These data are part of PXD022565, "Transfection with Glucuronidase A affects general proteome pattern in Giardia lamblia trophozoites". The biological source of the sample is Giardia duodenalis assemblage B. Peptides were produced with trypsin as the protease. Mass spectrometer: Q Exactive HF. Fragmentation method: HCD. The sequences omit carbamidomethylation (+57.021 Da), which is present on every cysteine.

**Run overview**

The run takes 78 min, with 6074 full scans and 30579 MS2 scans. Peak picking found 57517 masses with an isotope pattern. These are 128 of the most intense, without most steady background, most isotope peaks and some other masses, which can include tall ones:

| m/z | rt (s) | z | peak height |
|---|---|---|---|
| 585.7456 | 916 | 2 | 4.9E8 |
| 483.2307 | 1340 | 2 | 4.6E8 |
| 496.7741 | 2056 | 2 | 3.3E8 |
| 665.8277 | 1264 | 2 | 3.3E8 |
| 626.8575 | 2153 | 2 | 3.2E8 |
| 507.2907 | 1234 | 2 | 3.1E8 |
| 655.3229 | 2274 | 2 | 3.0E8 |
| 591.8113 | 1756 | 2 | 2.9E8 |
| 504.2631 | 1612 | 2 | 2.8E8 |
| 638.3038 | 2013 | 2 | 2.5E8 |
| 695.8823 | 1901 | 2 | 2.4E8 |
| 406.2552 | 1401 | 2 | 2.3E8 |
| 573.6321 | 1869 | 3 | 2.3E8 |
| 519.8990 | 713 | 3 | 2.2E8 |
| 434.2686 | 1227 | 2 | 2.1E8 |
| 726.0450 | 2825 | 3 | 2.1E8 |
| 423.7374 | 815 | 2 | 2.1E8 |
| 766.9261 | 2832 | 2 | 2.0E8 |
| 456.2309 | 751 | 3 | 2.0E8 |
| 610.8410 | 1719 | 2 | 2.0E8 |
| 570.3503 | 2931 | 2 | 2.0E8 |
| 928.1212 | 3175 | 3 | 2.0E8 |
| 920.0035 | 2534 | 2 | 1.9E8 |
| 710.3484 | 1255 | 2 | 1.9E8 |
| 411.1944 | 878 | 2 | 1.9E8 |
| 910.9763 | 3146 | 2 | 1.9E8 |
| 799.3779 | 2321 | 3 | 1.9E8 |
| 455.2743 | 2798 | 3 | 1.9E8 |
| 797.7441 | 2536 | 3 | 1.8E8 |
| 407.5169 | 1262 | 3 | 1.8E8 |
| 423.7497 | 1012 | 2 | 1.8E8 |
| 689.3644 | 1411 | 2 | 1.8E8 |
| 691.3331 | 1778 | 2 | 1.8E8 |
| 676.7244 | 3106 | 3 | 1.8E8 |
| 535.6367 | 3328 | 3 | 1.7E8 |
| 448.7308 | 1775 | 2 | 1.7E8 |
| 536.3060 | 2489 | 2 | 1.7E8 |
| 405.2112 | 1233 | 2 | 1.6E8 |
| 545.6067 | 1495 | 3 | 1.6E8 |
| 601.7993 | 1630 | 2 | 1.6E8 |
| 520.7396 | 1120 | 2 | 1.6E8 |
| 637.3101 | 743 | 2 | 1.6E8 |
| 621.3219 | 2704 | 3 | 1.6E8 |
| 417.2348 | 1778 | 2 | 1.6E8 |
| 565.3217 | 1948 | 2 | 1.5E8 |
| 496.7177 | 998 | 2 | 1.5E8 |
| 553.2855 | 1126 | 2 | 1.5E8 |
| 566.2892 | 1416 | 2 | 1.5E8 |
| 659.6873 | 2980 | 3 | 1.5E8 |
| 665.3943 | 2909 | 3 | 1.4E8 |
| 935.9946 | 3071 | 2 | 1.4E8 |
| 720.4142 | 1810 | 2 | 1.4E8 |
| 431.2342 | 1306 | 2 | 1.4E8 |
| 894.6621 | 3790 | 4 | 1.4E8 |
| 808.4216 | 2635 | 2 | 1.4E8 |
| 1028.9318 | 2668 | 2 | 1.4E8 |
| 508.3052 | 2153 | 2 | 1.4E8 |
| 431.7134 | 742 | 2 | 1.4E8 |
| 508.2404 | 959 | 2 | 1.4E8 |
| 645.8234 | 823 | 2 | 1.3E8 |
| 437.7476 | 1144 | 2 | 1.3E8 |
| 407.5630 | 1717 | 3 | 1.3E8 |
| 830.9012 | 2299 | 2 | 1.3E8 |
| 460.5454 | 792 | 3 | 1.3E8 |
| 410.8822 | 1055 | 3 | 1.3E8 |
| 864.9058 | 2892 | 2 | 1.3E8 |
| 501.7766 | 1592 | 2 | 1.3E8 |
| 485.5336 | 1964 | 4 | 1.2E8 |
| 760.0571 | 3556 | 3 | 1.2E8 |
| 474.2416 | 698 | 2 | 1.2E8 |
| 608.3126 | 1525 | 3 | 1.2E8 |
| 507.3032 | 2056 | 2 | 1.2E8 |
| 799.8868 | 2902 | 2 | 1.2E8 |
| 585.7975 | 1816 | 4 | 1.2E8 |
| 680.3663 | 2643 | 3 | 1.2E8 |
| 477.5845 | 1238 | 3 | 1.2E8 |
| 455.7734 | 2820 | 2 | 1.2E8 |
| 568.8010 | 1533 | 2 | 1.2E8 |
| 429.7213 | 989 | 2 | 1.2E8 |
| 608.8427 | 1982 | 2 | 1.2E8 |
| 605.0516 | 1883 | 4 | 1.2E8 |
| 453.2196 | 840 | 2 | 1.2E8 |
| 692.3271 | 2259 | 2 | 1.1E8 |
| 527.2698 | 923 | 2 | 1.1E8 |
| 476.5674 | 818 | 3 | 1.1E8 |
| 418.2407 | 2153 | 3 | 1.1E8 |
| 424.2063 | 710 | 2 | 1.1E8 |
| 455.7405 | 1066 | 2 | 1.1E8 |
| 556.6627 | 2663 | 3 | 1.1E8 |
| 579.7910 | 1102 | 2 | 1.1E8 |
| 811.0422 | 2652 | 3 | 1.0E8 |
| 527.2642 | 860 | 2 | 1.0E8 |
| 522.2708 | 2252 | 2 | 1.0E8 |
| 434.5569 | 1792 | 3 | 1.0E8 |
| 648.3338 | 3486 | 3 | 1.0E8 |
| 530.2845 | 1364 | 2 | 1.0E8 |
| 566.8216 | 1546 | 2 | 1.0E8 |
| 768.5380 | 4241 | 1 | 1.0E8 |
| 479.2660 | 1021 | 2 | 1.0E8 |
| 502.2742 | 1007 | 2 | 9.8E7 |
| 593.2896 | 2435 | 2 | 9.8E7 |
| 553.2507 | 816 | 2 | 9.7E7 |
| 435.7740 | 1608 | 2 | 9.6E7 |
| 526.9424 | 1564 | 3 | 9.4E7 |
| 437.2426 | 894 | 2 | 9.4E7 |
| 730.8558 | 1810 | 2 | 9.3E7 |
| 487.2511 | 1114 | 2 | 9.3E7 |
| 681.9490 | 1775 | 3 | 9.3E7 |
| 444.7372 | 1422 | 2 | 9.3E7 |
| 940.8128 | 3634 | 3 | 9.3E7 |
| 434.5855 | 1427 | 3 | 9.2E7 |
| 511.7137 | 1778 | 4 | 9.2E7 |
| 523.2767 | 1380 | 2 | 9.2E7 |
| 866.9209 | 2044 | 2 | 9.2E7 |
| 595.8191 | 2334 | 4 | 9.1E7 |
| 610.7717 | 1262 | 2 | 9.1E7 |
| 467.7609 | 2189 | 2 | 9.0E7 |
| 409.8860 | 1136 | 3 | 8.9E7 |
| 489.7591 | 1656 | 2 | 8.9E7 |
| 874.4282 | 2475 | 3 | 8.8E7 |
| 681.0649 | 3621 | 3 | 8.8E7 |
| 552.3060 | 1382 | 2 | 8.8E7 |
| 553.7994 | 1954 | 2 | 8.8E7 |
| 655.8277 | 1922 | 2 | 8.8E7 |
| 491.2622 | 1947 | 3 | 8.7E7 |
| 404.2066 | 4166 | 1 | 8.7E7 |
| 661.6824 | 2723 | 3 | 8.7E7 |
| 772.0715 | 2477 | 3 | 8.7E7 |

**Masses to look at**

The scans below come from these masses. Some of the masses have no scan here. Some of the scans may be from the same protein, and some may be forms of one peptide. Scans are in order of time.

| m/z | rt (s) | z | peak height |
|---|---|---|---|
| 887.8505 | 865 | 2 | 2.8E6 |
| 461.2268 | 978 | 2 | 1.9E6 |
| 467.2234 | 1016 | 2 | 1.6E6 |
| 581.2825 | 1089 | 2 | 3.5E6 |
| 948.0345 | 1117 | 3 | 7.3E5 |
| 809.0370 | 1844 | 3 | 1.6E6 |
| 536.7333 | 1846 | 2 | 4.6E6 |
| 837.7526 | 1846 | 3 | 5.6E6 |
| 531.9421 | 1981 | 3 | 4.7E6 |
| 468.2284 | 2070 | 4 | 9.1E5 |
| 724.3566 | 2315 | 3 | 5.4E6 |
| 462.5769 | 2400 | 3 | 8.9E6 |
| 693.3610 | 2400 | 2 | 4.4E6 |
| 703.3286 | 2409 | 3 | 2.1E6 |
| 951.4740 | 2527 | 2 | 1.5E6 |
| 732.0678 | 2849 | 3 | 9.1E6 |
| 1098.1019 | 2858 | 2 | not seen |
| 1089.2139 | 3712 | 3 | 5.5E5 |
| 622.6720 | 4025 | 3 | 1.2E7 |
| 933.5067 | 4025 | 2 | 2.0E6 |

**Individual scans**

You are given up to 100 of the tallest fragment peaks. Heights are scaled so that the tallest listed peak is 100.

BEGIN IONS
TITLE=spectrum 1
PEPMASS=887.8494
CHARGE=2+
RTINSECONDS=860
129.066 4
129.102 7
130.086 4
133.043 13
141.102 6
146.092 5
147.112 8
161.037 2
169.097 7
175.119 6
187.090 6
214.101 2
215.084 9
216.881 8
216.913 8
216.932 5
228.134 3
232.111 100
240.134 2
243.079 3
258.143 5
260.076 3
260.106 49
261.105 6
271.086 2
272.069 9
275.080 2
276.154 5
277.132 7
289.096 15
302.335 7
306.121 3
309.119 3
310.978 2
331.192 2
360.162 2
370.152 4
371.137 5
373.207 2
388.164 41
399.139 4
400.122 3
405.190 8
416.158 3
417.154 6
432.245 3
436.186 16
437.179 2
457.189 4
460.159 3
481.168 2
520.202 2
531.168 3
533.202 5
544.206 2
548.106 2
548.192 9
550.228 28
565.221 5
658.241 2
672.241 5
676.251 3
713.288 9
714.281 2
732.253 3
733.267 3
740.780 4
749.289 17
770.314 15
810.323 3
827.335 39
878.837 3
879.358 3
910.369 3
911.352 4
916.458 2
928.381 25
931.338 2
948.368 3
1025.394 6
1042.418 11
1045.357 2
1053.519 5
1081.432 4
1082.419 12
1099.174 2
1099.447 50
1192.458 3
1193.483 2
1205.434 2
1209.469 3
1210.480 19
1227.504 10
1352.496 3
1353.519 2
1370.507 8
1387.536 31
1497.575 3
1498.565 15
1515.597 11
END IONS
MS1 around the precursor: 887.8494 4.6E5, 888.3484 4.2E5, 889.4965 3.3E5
Assignment: CVQCQGNTGGYNCEK
Confidence: 99%
Other possibilities: none close
Identified fragments: y1-H2O (129.102); y1-NH3 (130.086); a1 (133.043); y1 (147.112); int. VQ (228.134); a2 (232.111); y2-H2O (258.143); b2 (260.106); int. NC (275.080); y2 (276.154); int. QC (289.096); b3-H2O (370.152); b3-NH3 (371.137); b3 (388.164); int. QCQ (417.154); y3 (436.186); int. CQGN (460.159); a4 (520.202); b4-NH3 (531.168); y4-NH3 (533.202); b4 (548.192); y4 (550.228); b5-H2O (658.241); b5 (676.251); y5 (713.288); y13-H2O^2+ (749.289); y6 (770.314); y7 (827.335); precursor-H2O^2+ (878.837); y8-H2O (910.369); y8-NH3 (911.352); y8 (928.381); b8-NH3 (931.338); b8 (948.368); y9-NH3 (1025.394); y9 (1042.418); y10-H2O (1081.432); y10-NH3 (1082.419); y10 (1099.447); y11-NH3 (1210.480); y11 (1227.504); y12-NH3 (1370.507); y12 (1387.536); y13-H2O (1497.575); y13-NH3 (1498.565); y13 (1515.597)

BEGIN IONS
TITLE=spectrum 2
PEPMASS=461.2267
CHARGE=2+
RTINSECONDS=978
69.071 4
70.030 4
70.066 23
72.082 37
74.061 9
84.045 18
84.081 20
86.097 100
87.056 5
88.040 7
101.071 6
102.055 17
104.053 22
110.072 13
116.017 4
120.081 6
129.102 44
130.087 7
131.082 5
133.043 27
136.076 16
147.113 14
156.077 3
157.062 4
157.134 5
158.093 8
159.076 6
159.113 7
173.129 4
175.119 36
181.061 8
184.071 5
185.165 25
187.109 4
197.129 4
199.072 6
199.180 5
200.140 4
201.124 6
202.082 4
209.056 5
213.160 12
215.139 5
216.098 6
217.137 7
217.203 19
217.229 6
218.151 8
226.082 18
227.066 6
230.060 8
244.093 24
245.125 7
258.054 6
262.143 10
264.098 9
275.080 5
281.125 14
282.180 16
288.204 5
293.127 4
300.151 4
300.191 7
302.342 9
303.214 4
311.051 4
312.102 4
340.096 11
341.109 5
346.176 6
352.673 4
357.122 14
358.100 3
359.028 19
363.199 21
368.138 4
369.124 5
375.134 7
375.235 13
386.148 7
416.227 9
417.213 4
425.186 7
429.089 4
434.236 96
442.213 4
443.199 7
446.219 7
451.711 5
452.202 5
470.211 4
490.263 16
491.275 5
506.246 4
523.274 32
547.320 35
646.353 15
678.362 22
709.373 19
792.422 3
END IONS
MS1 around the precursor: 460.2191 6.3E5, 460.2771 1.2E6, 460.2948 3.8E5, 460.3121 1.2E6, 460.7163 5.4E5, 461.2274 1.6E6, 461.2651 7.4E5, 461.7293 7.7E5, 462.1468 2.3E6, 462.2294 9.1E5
Assignment: ENMIATSR
Confidence: 99%
Other possibilities: none close
Identified fragments: imm. T (74.061); imm. E-H2O (84.045); imm. L/I (86.097); imm. N (87.056); a1 (102.055); imm. M (104.053); y1-NH3 (158.093); y1 (175.119); a2 (216.098); b2-H2O (226.082); b2-NH3 (227.066); b2 (244.093); y2-NH3 (245.125); y3-NH3 (346.176); b3-H2O (357.122); y3 (363.199); b3 (375.134); y4-H2O (416.227); y4-NH3 (417.213); y4 (434.236); b4-H2O (470.211); y5 (547.320); y6 (678.362)

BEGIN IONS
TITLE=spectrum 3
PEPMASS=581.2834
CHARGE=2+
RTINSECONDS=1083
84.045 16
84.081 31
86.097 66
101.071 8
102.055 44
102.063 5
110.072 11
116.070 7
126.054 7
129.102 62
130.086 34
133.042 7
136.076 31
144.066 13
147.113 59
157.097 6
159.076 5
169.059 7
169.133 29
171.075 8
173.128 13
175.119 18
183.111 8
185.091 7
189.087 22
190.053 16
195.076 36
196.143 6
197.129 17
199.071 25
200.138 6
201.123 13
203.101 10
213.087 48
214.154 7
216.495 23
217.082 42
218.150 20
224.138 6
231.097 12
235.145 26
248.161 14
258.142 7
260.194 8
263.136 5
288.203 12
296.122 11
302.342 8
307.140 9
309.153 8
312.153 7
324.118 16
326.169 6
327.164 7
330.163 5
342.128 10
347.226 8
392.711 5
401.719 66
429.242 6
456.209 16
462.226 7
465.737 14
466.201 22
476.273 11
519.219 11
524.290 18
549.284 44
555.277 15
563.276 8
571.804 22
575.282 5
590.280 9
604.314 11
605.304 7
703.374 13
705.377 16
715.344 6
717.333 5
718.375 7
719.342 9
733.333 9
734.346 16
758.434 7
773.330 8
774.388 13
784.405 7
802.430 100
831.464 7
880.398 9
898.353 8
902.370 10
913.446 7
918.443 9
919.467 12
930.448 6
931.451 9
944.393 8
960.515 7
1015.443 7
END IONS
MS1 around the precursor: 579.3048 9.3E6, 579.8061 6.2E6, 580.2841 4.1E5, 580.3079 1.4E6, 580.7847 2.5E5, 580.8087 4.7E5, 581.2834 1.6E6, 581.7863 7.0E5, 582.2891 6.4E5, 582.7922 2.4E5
Assignment: [+42.0106]-TSEPTQEVTK
Confidence: 95%
Other possibilities: none close
From: RAN binding protein 1/ Small GTPase (QR46_3515, A0A132NR53)
Identified fragments: imm. E-H2O (84.045); imm. K-NH3 (84.081); imm. Q (101.071); imm. E (102.055); a1 (116.070); y1-H2O (129.102); y1-NH3 (130.086); b1 (144.066); y1 (147.113); a2 (203.101); b2-H2O (213.087); b2 (231.097); y2 (248.161); int. EVT-H2O (312.153); int. PTQ (327.164); int. EVT (330.163); b3-H2O (342.128); y3 (347.226); y7-H2O^2+ (392.711); y7^2+ (401.719); int. EPTQ (456.209); y4 (476.273); int. PTQEV (555.277); y6 (705.377); y7 (802.430)

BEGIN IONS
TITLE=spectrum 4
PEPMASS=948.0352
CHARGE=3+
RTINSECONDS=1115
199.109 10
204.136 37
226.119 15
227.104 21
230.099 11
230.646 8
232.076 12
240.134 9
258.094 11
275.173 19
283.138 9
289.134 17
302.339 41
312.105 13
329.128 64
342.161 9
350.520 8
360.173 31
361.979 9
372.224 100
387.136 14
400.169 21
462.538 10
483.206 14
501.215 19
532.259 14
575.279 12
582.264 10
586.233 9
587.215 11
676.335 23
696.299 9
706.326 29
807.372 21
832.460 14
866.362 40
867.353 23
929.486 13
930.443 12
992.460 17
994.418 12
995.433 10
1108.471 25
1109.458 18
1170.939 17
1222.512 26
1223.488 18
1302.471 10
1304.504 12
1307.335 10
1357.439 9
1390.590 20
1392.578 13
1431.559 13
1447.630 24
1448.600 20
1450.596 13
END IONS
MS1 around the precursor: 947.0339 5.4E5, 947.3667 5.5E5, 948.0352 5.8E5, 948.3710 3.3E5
Assignment: CPAATPGCHSSCDGCTENAMTNQADK as its M+2 isotope
Confidence: 90%
Other possibilities: none close
Identified fragments: a2 (230.099); b2 (258.094); b3 (329.128); b4 (400.169); b5-H2O (483.206); b5 (501.215); y5 (575.279); y6 (676.335); y7 (807.372); y9 (992.460)

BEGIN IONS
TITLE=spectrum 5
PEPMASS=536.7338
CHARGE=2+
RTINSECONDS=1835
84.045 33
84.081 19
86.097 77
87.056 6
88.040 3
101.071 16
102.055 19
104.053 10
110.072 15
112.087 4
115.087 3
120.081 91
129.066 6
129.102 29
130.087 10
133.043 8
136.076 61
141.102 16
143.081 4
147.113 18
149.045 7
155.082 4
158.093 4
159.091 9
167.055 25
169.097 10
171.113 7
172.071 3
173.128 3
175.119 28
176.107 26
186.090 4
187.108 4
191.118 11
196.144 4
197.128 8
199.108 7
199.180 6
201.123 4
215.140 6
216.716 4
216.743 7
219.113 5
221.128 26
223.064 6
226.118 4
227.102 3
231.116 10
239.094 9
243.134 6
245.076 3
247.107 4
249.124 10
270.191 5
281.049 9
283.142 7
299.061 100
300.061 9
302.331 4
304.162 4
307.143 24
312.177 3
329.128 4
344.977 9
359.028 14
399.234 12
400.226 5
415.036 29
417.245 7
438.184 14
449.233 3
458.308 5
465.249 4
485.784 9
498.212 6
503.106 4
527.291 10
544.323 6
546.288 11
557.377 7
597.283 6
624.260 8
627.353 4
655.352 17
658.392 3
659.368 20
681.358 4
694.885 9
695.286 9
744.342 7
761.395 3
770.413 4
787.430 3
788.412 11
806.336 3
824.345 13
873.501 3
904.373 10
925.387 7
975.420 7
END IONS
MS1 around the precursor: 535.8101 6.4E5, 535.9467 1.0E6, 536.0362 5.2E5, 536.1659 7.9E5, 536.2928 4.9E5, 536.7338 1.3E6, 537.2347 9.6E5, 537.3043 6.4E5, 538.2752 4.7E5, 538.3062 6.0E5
Assignment: FTEAWMCK
Confidence: 99%
Other possibilities: none close
From: RAN binding protein 1/ Small GTPase (QR46_3515, A0A132NR53)
Identified fragments: imm. E-H2O (84.045); imm. K-NH3 (84.081); imm. E (102.055); imm. M (104.053); imm. F (120.081); y1-H2O (129.102); y1-NH3 (130.087); imm. C(cam) (133.043); y1 (147.113); imm. W (159.091); a2 (221.128); b2-H2O (231.116); b2 (249.124); y2 (307.143); y3 (438.184); y4 (624.260); y6-H2O (806.336); y6 (824.345); y7 (925.387)

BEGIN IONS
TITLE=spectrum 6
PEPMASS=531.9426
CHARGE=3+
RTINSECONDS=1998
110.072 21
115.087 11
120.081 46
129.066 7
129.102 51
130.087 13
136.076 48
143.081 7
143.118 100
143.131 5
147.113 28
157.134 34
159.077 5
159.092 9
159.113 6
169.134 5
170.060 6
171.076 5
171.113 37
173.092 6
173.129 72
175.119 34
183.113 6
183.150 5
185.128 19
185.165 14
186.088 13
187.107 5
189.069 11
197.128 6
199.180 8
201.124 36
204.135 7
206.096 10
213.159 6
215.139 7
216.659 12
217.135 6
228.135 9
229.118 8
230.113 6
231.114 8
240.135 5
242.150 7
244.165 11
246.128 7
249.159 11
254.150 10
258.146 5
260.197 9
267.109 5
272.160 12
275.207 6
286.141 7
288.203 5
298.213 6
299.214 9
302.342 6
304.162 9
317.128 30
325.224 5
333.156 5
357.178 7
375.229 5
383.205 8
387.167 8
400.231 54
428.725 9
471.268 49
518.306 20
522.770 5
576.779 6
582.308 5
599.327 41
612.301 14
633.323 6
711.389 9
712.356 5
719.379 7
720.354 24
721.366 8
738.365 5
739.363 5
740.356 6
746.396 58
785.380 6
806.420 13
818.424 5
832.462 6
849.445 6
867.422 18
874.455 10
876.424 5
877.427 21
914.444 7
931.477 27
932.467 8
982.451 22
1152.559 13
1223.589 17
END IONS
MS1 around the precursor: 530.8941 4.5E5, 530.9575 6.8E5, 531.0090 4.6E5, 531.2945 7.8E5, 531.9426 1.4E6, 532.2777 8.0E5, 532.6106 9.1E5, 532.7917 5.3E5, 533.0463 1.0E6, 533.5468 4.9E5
Assignment: AVTVAGLDFSDNEKK
Confidence: 99%
Other possibilities: none close
From: RAN binding protein 1/ Small GTPase (QR46_3515, A0A132NR53)
Identified fragments: imm. F (120.081); y1-H2O (129.102); y1-NH3 (130.087); a2 (143.118); y1 (147.113); b2 (171.113); int. VAG (228.135); int. AGL (242.150); a3 (244.165); b3-H2O (254.150); b3 (272.160); y2 (275.207); int. GLD (286.141); int. AGLD (357.178); y10^2+ (576.779); y11^2+ (612.301); y5 (633.323); y13^2+ (712.356); y6 (720.354); y7 (867.422); b9 (874.455); y8 (982.451); y10 (1152.559); y11 (1223.589)

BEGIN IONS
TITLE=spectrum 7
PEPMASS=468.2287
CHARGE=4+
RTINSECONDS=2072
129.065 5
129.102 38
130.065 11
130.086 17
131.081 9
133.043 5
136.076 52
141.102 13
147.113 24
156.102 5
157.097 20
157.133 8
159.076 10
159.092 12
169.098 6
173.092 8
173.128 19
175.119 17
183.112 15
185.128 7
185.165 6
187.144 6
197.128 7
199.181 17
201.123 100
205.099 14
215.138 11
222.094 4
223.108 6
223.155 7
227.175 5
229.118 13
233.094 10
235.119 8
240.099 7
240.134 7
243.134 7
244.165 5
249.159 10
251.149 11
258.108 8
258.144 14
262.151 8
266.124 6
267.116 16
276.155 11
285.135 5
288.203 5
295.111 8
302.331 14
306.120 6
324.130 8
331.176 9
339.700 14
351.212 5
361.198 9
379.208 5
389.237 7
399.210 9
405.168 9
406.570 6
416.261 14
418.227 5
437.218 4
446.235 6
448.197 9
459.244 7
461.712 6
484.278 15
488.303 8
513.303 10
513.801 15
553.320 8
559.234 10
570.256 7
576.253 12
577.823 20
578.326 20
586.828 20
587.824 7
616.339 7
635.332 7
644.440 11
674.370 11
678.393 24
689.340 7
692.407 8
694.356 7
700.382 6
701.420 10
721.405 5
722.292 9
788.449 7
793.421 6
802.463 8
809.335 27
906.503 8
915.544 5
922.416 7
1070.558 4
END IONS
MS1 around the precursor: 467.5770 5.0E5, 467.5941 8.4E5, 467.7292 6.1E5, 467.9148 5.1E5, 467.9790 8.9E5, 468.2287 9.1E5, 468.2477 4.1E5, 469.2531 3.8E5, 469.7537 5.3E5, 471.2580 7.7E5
Assignment: YFHQIVSALSYCHSR as its M+2 isotope
Confidence: 99%
Other possibilities: none close
From: Kinase/ CAMK CAMKL (QR46_2017, A0A132NV91)
Identified fragments: imm. C(cam) (133.043); imm. Y (136.076); y1 (175.119); y2 (262.151); y3 (399.210); y6^2+ (405.168); b3 (448.197); y7^2+ (461.712); y4 (559.234); b4 (576.253); b5 (689.340); y5 (722.292); y6 (809.335); y7 (922.416)

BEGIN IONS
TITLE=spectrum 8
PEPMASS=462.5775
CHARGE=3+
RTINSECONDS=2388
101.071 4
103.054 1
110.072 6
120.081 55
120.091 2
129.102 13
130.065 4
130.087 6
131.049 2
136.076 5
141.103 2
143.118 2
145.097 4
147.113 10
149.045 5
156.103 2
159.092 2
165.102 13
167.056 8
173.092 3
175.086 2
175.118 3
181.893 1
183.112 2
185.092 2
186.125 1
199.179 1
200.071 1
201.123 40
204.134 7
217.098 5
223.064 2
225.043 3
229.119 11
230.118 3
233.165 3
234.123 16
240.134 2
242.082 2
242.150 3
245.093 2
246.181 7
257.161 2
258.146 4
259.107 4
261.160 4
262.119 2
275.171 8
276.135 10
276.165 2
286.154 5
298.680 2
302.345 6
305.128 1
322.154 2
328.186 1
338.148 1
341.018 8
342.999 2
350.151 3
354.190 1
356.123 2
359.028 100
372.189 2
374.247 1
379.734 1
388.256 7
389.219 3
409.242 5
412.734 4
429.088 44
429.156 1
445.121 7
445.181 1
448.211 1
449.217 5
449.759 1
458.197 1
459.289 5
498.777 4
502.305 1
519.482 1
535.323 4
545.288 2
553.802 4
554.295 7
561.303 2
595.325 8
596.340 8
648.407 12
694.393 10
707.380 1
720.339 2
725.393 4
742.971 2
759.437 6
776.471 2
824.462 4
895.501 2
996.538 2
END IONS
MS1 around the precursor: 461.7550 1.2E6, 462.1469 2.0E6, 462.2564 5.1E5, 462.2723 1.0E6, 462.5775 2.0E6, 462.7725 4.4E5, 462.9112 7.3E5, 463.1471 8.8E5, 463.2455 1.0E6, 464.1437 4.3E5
Assignment: NFQTAVEHALAGK
Confidence: 99%
Other possibilities: none close
From: RAN binding protein 1/ Small GTPase (QR46_3515, A0A132NR53)
Identified fragments: imm. Q (101.071); imm. H (110.072); imm. F (120.081); y1-H2O (129.102); y1-NH3 (130.087); y1 (147.113); y2-H2O (186.125); y2 (204.134); a2 (234.123); int. LAG (242.150); b2-NH3 (245.093); y3-H2O (257.161); y3-NH3 (258.146); b2 (262.119); y3 (275.171); y6^2+ (298.680); int. EHA (338.148); y4 (388.256); y8^2+ (412.734); y5 (459.289); y10^2+ (498.777); y11-H2O^2+ (553.802); y11-NH3^2+ (554.295); y7-H2O (707.380); y7 (725.393); y8 (824.462); y9 (895.501); y10 (996.538)
Further peaks fit a co-eluting peptide: DLVWYVK/2 at m/z 461.76, with b2 (229.119); y2 (246.181); b3 (328.186); y3 (409.242); y4 (595.325); y5 (694.393)

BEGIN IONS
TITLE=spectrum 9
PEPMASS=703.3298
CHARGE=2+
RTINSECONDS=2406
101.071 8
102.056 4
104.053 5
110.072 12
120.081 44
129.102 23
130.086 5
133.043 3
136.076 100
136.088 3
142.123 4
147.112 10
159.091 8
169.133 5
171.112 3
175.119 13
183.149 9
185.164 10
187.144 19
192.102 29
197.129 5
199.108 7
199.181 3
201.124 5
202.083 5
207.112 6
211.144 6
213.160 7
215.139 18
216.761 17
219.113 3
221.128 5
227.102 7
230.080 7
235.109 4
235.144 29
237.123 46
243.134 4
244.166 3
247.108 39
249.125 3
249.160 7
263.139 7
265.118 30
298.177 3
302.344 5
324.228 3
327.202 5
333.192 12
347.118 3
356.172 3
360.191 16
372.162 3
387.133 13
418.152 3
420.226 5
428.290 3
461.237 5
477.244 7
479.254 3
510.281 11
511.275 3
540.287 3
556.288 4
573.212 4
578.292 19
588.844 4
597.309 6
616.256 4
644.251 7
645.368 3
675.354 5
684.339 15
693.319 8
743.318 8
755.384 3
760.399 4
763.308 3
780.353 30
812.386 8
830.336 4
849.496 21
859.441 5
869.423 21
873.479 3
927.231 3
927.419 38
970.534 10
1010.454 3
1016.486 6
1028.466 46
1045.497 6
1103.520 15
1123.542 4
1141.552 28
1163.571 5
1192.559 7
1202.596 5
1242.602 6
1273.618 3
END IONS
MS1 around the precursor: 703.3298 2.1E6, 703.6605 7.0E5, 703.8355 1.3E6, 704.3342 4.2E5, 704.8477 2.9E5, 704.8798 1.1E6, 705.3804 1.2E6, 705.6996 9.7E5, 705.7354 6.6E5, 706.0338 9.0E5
Assignment: YTLTFSDTGSWK
Confidence: 90%
Other possibilities: none close
Identified fragments: imm. F (120.081); y1-H2O (129.102); y1-NH3 (130.086); imm. Y (136.076); y1 (147.112); imm. W (159.091); int. TL-CO (187.144); int. TL-H2O (197.129); int. FS-CO (207.112); int. TL (215.139); int. TF-CO (221.128); int. FS (235.109); a2 (237.123); b2-H2O (247.108); int. TF (249.125); b2 (265.118); y2 (333.192); b3-H2O (360.191); y3 (420.226); b4-H2O (461.237); y4 (477.244); b4 (479.254); y5 (578.292); y6 (693.319); y7 (780.353); y8 (927.419); y9-H2O (1010.454); y9 (1028.466); y10-H2O (1123.542); y10 (1141.552); y11 (1242.602)
Further peaks fit a co-eluting peptide: VYPECWAVSFGGASSPTHR/3 at m/z 703.33, with y1 (175.119); b2 (263.139); y4 (510.281); y5 (597.309); y6 (684.339); y9 (869.423); y10 (1016.486); y11 (1103.520); y12 (1202.596)

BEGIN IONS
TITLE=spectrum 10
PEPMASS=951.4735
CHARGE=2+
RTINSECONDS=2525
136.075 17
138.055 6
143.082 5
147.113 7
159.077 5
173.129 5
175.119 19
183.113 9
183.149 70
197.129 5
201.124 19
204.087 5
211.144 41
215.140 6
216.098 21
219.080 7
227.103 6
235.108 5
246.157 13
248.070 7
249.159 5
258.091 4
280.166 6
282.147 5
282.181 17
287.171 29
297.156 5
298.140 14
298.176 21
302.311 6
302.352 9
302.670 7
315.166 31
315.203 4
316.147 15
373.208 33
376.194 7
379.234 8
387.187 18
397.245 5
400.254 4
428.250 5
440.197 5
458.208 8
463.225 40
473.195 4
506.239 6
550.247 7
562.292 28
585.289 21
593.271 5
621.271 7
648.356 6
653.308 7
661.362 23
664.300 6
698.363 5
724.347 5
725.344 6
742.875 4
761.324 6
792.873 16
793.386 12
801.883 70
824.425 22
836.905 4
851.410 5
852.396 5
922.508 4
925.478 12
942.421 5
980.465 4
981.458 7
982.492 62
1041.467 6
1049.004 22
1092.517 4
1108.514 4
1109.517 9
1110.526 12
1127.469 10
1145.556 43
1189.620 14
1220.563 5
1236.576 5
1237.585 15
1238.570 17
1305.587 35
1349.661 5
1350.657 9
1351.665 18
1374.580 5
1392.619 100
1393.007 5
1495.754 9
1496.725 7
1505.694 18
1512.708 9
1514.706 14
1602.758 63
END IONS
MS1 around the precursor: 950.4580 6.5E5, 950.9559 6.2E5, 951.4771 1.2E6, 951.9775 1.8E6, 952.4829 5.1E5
Assignment: LSVPISCYGTYVVSSNR
Confidence: 99%
Other possibilities: none close
Identified fragments: imm. Y (136.075); int. GT (159.077); a2 (173.129); y1 (175.119); b2-H2O (183.113); int. PI-CO (183.149); int. VP (197.129); b2 (201.124); int. PI (211.144); int. SC (248.070); int. PIS-H2O (280.166); b3-H2O (282.181); int. PIS (298.176); int. VVSS (373.208); y3 (376.194); b4-H2O (379.234); b4 (397.245); int. PISC (458.208); y4 (463.225); y5 (562.292); int. PISCY (621.271); y6 (661.362); y14-H2O^2+ (792.873); y14^2+ (801.883); y7 (824.425); y15^2+ (851.410); y8 (925.478); y9 (982.492); y10 (1145.556); y11 (1305.587); y12 (1392.619); y13 (1505.694); y14 (1602.758)
Further peaks fit a co-eluting peptide: DSLAYLQQQQAFMEAR/2 at m/z 949.96, with y2 (246.157); b3 (316.147); b4 (387.187); y4 (506.239); b5 (550.247); y5 (653.308); y6 (724.347); y8 (980.465); y9 (1108.514); y10 (1236.576); y11 (1349.661)

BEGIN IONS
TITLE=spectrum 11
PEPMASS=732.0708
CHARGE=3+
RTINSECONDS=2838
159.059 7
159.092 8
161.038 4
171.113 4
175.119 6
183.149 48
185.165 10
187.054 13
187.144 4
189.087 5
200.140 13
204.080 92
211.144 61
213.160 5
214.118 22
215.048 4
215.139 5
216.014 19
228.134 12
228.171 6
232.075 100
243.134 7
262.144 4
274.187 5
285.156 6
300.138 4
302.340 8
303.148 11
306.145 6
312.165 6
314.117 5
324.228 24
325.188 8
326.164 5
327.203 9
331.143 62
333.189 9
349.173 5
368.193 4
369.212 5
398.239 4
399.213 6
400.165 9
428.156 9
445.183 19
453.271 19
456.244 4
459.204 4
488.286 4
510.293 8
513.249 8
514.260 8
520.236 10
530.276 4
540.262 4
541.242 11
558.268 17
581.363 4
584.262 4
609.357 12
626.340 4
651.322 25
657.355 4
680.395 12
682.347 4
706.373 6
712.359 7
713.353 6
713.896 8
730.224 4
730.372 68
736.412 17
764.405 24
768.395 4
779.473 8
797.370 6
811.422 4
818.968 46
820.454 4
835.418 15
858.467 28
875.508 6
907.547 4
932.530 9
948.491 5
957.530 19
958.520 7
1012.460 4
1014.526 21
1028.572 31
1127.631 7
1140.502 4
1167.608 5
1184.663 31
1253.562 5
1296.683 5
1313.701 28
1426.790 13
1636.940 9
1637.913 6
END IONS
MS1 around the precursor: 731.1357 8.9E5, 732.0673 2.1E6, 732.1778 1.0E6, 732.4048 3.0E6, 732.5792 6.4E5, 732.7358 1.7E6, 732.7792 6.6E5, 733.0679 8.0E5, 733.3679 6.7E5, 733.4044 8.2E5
Assignment: CAVNLPLIEGVAVKPLGNSDK
Confidence: 99%
Other possibilities: none close
From: RAN binding protein 1/ Small GTPase (QR46_3515, A0A132NR53)
Identified fragments: int. AV (171.113); int. LP-CO (183.149); int. NL-CO (200.140); a2 (204.080); int. LP (211.144); int. VN (214.118); int. IE-CO (215.139); int. NL (228.134); int. VK (228.171); b2 (232.075); int. IE (243.134); y2 (262.144); int. AVN (285.156); a3 (303.148); int. LPL (324.228); int. NLP (325.188); int. VNL (327.203); b3 (331.143); y3 (349.173); int. AVNL (398.239); b4-NH3 (428.156); b4 (445.183); int. PLIE (453.271); int. PLIEG (510.293); y5 (520.236); a5 (530.276); b5-H2O (540.262); b5-NH3 (541.242); b5 (558.268); int. PLIEGV (609.357); y13^2+ (657.355); y7-H2O (712.359); y7-NH3 (713.353); y14^2+ (713.896); y7 (730.372); y16^2+ (818.968); y8 (858.467); y17^2+ (875.508); y18^2+ (932.530); y9 (957.530); b19-NH3^2+ (958.520); y10 (1028.572); y11 (1127.631); y12 (1184.663); y13-NH3 (1296.683); y13 (1313.701); y14 (1426.790); y16 (1636.940)

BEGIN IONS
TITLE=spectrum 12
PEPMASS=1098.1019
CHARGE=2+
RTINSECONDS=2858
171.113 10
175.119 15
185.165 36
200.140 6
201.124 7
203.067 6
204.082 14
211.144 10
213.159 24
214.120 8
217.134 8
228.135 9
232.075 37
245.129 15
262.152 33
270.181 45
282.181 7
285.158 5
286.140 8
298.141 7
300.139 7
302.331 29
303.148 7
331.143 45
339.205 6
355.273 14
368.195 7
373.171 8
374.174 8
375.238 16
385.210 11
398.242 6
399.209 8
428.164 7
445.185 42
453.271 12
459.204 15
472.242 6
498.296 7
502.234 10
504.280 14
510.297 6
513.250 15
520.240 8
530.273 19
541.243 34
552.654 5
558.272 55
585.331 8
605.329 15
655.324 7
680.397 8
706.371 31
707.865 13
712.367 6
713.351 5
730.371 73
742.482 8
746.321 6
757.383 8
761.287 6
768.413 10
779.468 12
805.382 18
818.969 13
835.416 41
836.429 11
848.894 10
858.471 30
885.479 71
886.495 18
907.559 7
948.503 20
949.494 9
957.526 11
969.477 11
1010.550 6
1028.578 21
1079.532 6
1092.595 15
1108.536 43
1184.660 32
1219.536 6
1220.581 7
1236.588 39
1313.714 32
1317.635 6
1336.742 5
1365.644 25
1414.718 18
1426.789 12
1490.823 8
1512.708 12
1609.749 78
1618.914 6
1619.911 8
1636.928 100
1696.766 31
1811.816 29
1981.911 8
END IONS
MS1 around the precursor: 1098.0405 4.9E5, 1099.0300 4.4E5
Assignment: CAVNLPLIEGVAVKPLGNSDK as its M+1 isotope
Confidence: 99%
Other possibilities: none close
From: RAN binding protein 1/ Small GTPase (QR46_3515, A0A132NR53)
Identified fragments: a2 (204.082); int. GVA (228.135); b2 (232.075); int. VAV (270.181); int. AVN (285.158); int. EGV (286.140); a3 (303.148); b3 (331.143); int. AVNL (398.242); b4-NH3 (428.164); b4 (445.185); int. PLIE (453.271); y5-H2O (502.234); int. PLIEG (510.297); y5 (520.240); a5 (530.273); b5-NH3 (541.243); b5 (558.272); b6 (655.324); y7-H2O (712.367); y7-NH3 (713.351); y7 (730.371); b7 (768.413); y16^2+ (818.969); y8 (858.471); y9 (957.526); b9 (1010.550); y10 (1028.578); y12 (1184.660); y13 (1313.714); b13 (1336.742); y14 (1426.789); y16-H2O (1618.914); y16-NH3 (1619.911); y16 (1636.928)

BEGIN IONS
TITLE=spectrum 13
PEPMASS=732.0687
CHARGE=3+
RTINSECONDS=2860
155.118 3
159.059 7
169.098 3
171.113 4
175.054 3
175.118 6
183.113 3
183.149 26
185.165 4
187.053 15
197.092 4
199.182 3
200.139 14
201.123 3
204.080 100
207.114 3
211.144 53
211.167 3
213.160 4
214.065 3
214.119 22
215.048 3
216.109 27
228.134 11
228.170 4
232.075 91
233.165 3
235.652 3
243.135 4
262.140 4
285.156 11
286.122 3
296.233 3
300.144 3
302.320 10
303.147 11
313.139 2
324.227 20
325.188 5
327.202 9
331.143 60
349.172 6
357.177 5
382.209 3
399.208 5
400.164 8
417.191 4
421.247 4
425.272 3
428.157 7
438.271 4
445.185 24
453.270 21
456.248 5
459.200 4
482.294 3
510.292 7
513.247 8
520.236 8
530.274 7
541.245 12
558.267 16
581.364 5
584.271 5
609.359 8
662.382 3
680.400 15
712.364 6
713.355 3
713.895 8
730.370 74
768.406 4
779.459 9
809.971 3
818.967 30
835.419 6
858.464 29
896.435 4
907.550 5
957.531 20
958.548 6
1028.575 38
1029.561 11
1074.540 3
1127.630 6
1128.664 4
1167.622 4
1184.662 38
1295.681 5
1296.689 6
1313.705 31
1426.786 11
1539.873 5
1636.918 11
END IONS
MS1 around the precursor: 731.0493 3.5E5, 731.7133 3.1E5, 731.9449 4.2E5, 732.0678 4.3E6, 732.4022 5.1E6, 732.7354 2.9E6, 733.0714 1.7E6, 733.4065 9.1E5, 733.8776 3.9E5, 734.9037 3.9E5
Same precursor as scan 11 and at about the same time. The peaks in common include scan 11's y10, y11, y12, y13, y14, y14^2+, y16 and y16^2+.
Assignment: CAVNLPLIEGVAVKPLGNSDK
Confidence: 99%
Other possibilities: none close
From: RAN binding protein 1/ Small GTPase (QR46_3515, A0A132NR53)
Identified fragments: int. AV (171.113); int. LP-CO (183.149); int. NL-CO (200.139); a2 (204.080); int. LP (211.144); b2-H2O (214.065); int. VN (214.119); int. NL (228.134); int. VK (228.170); b2 (232.075); int. IE (243.135); y2 (262.140); int. AVN (285.156); a3 (303.147); int. LPL (324.227); int. NLP (325.188); int. VNL (327.202); b3 (331.143); y3 (349.172); y7-NH3^2+ (357.177); int. PLGN (382.209); a4 (417.191); b4-NH3 (428.157); int. NLPL (438.271); b4 (445.185); int. PLIE (453.270); int. PLIEG (510.292); y5 (520.236); a5 (530.274); b5-NH3 (541.245); b5 (558.267); int. PLGNSD (584.271); int. PLIEGV (609.359); y7-H2O (712.364); y14^2+ (713.895); y7 (730.370); b7 (768.406); y16-H2O^2+ (809.971); y16^2+ (818.967); y8 (858.464); y9 (957.531); y10 (1028.575); y11 (1127.630); y12-NH3 (1167.622); y12 (1184.662); y13-H2O (1295.681); y13-NH3 (1296.689); y13 (1313.705); y14 (1426.786); y15 (1539.873); y16 (1636.918)

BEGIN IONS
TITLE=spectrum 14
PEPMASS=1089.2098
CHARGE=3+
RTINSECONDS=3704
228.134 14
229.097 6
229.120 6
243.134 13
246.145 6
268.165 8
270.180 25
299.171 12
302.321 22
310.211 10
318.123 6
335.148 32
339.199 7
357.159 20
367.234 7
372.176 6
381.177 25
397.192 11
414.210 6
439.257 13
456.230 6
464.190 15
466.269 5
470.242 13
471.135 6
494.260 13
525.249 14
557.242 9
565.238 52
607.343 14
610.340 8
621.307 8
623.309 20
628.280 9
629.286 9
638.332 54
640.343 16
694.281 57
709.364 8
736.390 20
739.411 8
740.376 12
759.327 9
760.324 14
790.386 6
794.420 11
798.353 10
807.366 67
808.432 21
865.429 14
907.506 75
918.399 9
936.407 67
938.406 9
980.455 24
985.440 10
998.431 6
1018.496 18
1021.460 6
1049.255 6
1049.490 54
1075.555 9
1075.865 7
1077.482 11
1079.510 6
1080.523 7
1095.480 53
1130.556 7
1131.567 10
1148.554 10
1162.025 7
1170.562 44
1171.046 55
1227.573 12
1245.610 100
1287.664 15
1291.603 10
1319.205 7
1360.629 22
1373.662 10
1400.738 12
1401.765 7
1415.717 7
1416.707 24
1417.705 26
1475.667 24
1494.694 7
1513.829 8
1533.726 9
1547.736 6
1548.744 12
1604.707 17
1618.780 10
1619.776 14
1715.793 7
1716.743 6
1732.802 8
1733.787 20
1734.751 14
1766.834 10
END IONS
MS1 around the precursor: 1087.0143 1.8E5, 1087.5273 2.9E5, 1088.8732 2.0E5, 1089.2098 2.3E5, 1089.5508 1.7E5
Assignment: AVVPAPM[+15.9949]QLPPADILEEDDPVLEIETECR as its M+3 isotope
Confidence: 60%
Other possibilities: AVVPAPMQLP[+15.9949]PADILEEDDPVLEIETECR as its M+3 isotope (confidence 15%); AVVPAPMQLPP[+15.9949]ADILEEDDPVLEIETECR as its M+3 isotope (confidence 15%)
Identified fragments for the leading candidate: int. DI (229.120); int. LE (243.134); int. VPA (268.165); b3 (270.180); int. PVL (310.211); y2-NH3 (318.123); y2 (335.148); int. QLP (339.199); b4 (367.234); int. LEE (372.176); int. PPAD (381.177); int. PVLE (439.257); y3 (464.190); int. PPADI (494.260); y8^2+ (525.249); y4 (565.238); int. PPADIL (607.343); y10^2+ (623.309); y5 (694.281); y6 (807.366); y7-H2O (918.399); y7 (936.407); y16^2+ (980.455); y8 (1049.490); y9-H2O (1130.556); y9-H2O M+1 (1131.567); y9 (1148.554); y20-NH3^2+ (1162.025); y10 (1245.610); y11 (1360.629); y12 (1475.667); y13 (1604.707)

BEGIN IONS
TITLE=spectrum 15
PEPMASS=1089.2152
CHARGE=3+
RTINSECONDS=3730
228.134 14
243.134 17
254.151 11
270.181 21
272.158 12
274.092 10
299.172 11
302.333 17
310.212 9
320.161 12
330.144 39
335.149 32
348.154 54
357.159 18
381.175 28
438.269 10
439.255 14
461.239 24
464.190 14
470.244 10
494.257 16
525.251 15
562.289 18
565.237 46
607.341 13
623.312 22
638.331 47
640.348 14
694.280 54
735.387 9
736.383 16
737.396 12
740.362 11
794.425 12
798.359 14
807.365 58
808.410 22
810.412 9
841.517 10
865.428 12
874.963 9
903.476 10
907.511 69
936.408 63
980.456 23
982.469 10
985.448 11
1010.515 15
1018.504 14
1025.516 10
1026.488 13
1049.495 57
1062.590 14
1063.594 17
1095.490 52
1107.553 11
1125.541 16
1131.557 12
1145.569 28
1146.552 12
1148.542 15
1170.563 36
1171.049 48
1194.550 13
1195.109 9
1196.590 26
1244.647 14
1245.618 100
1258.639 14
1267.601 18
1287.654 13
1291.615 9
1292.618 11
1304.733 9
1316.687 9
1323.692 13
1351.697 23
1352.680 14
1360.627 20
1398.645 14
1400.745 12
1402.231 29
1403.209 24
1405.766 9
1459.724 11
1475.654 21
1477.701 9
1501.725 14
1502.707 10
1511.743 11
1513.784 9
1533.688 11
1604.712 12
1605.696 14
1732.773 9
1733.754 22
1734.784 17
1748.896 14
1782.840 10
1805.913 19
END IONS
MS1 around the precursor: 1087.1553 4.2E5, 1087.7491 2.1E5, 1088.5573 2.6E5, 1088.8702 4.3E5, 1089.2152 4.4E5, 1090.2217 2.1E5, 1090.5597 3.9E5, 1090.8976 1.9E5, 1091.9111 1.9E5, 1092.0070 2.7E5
Assignment: AVVPAPM[+15.9949]QLPPADILEEDDPVLEIETECR as its M+3 isotope
Confidence: 90%
Other possibilities: none close
Identified fragments: b3 (270.181); int. PVL (310.212); y2 (335.149); int. PPAD (381.175); b5 (438.269); int. PVLE (439.255); y3 (464.190); int. PPADI (494.257); y8^2+ (525.251); y4 (565.237); int. PPADIL (607.341); y10^2+ (623.312); y5 (694.280); y6 (807.365); b8 (810.412); y7 (936.408); y16^2+ (980.456); y8 (1049.495); y9-NH3 (1131.557); y9 (1148.542); y20^2+ (1170.563); y10 (1245.618); y11 (1360.627); y12 (1475.654); y13 (1604.712); y14 (1733.754)

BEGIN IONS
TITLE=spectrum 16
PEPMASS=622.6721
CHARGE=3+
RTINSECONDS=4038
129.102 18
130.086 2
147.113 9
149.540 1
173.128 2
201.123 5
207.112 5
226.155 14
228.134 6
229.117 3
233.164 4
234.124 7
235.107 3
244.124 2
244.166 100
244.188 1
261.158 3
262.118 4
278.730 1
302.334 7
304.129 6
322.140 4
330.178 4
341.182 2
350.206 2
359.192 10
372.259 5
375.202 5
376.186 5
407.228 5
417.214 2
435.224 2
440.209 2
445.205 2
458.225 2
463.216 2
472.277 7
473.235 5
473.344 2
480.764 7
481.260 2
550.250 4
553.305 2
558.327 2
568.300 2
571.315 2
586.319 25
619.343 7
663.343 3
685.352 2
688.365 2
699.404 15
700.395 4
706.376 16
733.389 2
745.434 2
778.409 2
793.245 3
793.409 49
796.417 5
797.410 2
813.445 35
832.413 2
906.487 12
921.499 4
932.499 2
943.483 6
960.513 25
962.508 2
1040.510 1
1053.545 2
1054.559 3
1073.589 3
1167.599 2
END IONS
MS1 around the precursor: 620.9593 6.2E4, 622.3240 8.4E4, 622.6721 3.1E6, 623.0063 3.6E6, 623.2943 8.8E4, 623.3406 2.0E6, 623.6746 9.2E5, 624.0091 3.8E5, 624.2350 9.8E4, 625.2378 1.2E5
Assignment: KPDPEKPKEDKPTEPK as its M+3 isotope
Confidence: 85%
Other possibilities: none close
From: RAN binding protein 1/ Small GTPase (QR46_3515, A0A132NR53)
Identified fragments: y1-H2O (129.102); y1-NH3 (130.086); y1 (147.113); b2 (226.155); y4-NH3^2+ (229.117); y2 (244.166); b3 (341.182); y6^2+ (350.206); b5-NH3 (550.250); y5 (571.315); y6 (699.404); y7-H2O (796.417); y7-NH3 (797.410); y8 (943.483)

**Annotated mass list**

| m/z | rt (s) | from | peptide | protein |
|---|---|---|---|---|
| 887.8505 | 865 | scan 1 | CVQCQGNTGGYNCEK | - |
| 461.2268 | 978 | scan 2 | ENMIATSR | - |
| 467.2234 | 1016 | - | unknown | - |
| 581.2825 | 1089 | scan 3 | [+42.0106]-TSEPTQEVTK | RAN binding protein 1/ Small GTPase (A0A132NR53) |
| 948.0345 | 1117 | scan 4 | CPAATPGCHSSCDGCTENAMTNQADK as its M+2 isotope | - |
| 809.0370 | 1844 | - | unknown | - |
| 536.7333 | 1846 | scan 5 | FTEAWMCK | RAN binding protein 1/ Small GTPase (A0A132NR53) |
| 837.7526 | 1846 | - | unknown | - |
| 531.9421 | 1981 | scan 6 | AVTVAGLDFSDNEKK | RAN binding protein 1/ Small GTPase (A0A132NR53) |
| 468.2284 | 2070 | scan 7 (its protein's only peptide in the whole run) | YFHQIVSALSYCHSR as its M+2 isotope | Kinase/ CAMK CAMKL (A0A132NV91) (rests on one peptide) |
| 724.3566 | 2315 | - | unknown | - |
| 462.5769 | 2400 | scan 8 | NFQTAVEHALAGK | RAN binding protein 1/ Small GTPase (A0A132NR53) |
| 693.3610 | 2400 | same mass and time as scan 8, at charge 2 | NFQTAVEHALAGK | RAN binding protein 1/ Small GTPase (A0A132NR53) |
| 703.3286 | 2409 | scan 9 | YTLTFSDTGSWK | - |
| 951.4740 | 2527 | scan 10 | LSVPISCYGTYVVSSNR | - |
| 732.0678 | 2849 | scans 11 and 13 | CAVNLPLIEGVAVKPLGNSDK | RAN binding protein 1/ Small GTPase (A0A132NR53) |
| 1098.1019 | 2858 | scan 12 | CAVNLPLIEGVAVKPLGNSDK as its M+1 isotope | RAN binding protein 1/ Small GTPase (A0A132NR53) |
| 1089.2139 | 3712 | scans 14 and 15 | AVVPAPM[+15.9949]QLPPADILEEDDPVLEIETECR as its M+3 isotope | - |
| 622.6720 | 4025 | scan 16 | KPDPEKPKEDKPTEPK as its M+3 isotope | RAN binding protein 1/ Small GTPase (A0A132NR53) |
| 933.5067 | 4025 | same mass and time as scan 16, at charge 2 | KPDPEKPKEDKPTEPK as its M+3 isotope | RAN binding protein 1/ Small GTPase (A0A132NR53) |

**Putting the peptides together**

- Scans 3, 5, 6, 8, 11, 12, 13 and 16: 6 peptides of RAN binding protein 1/ Small GTPase (QR46_3515, A0A132NR53). These scans cover residues 5-14, 68-103, 111-131 and 141-156 of its 169 residues.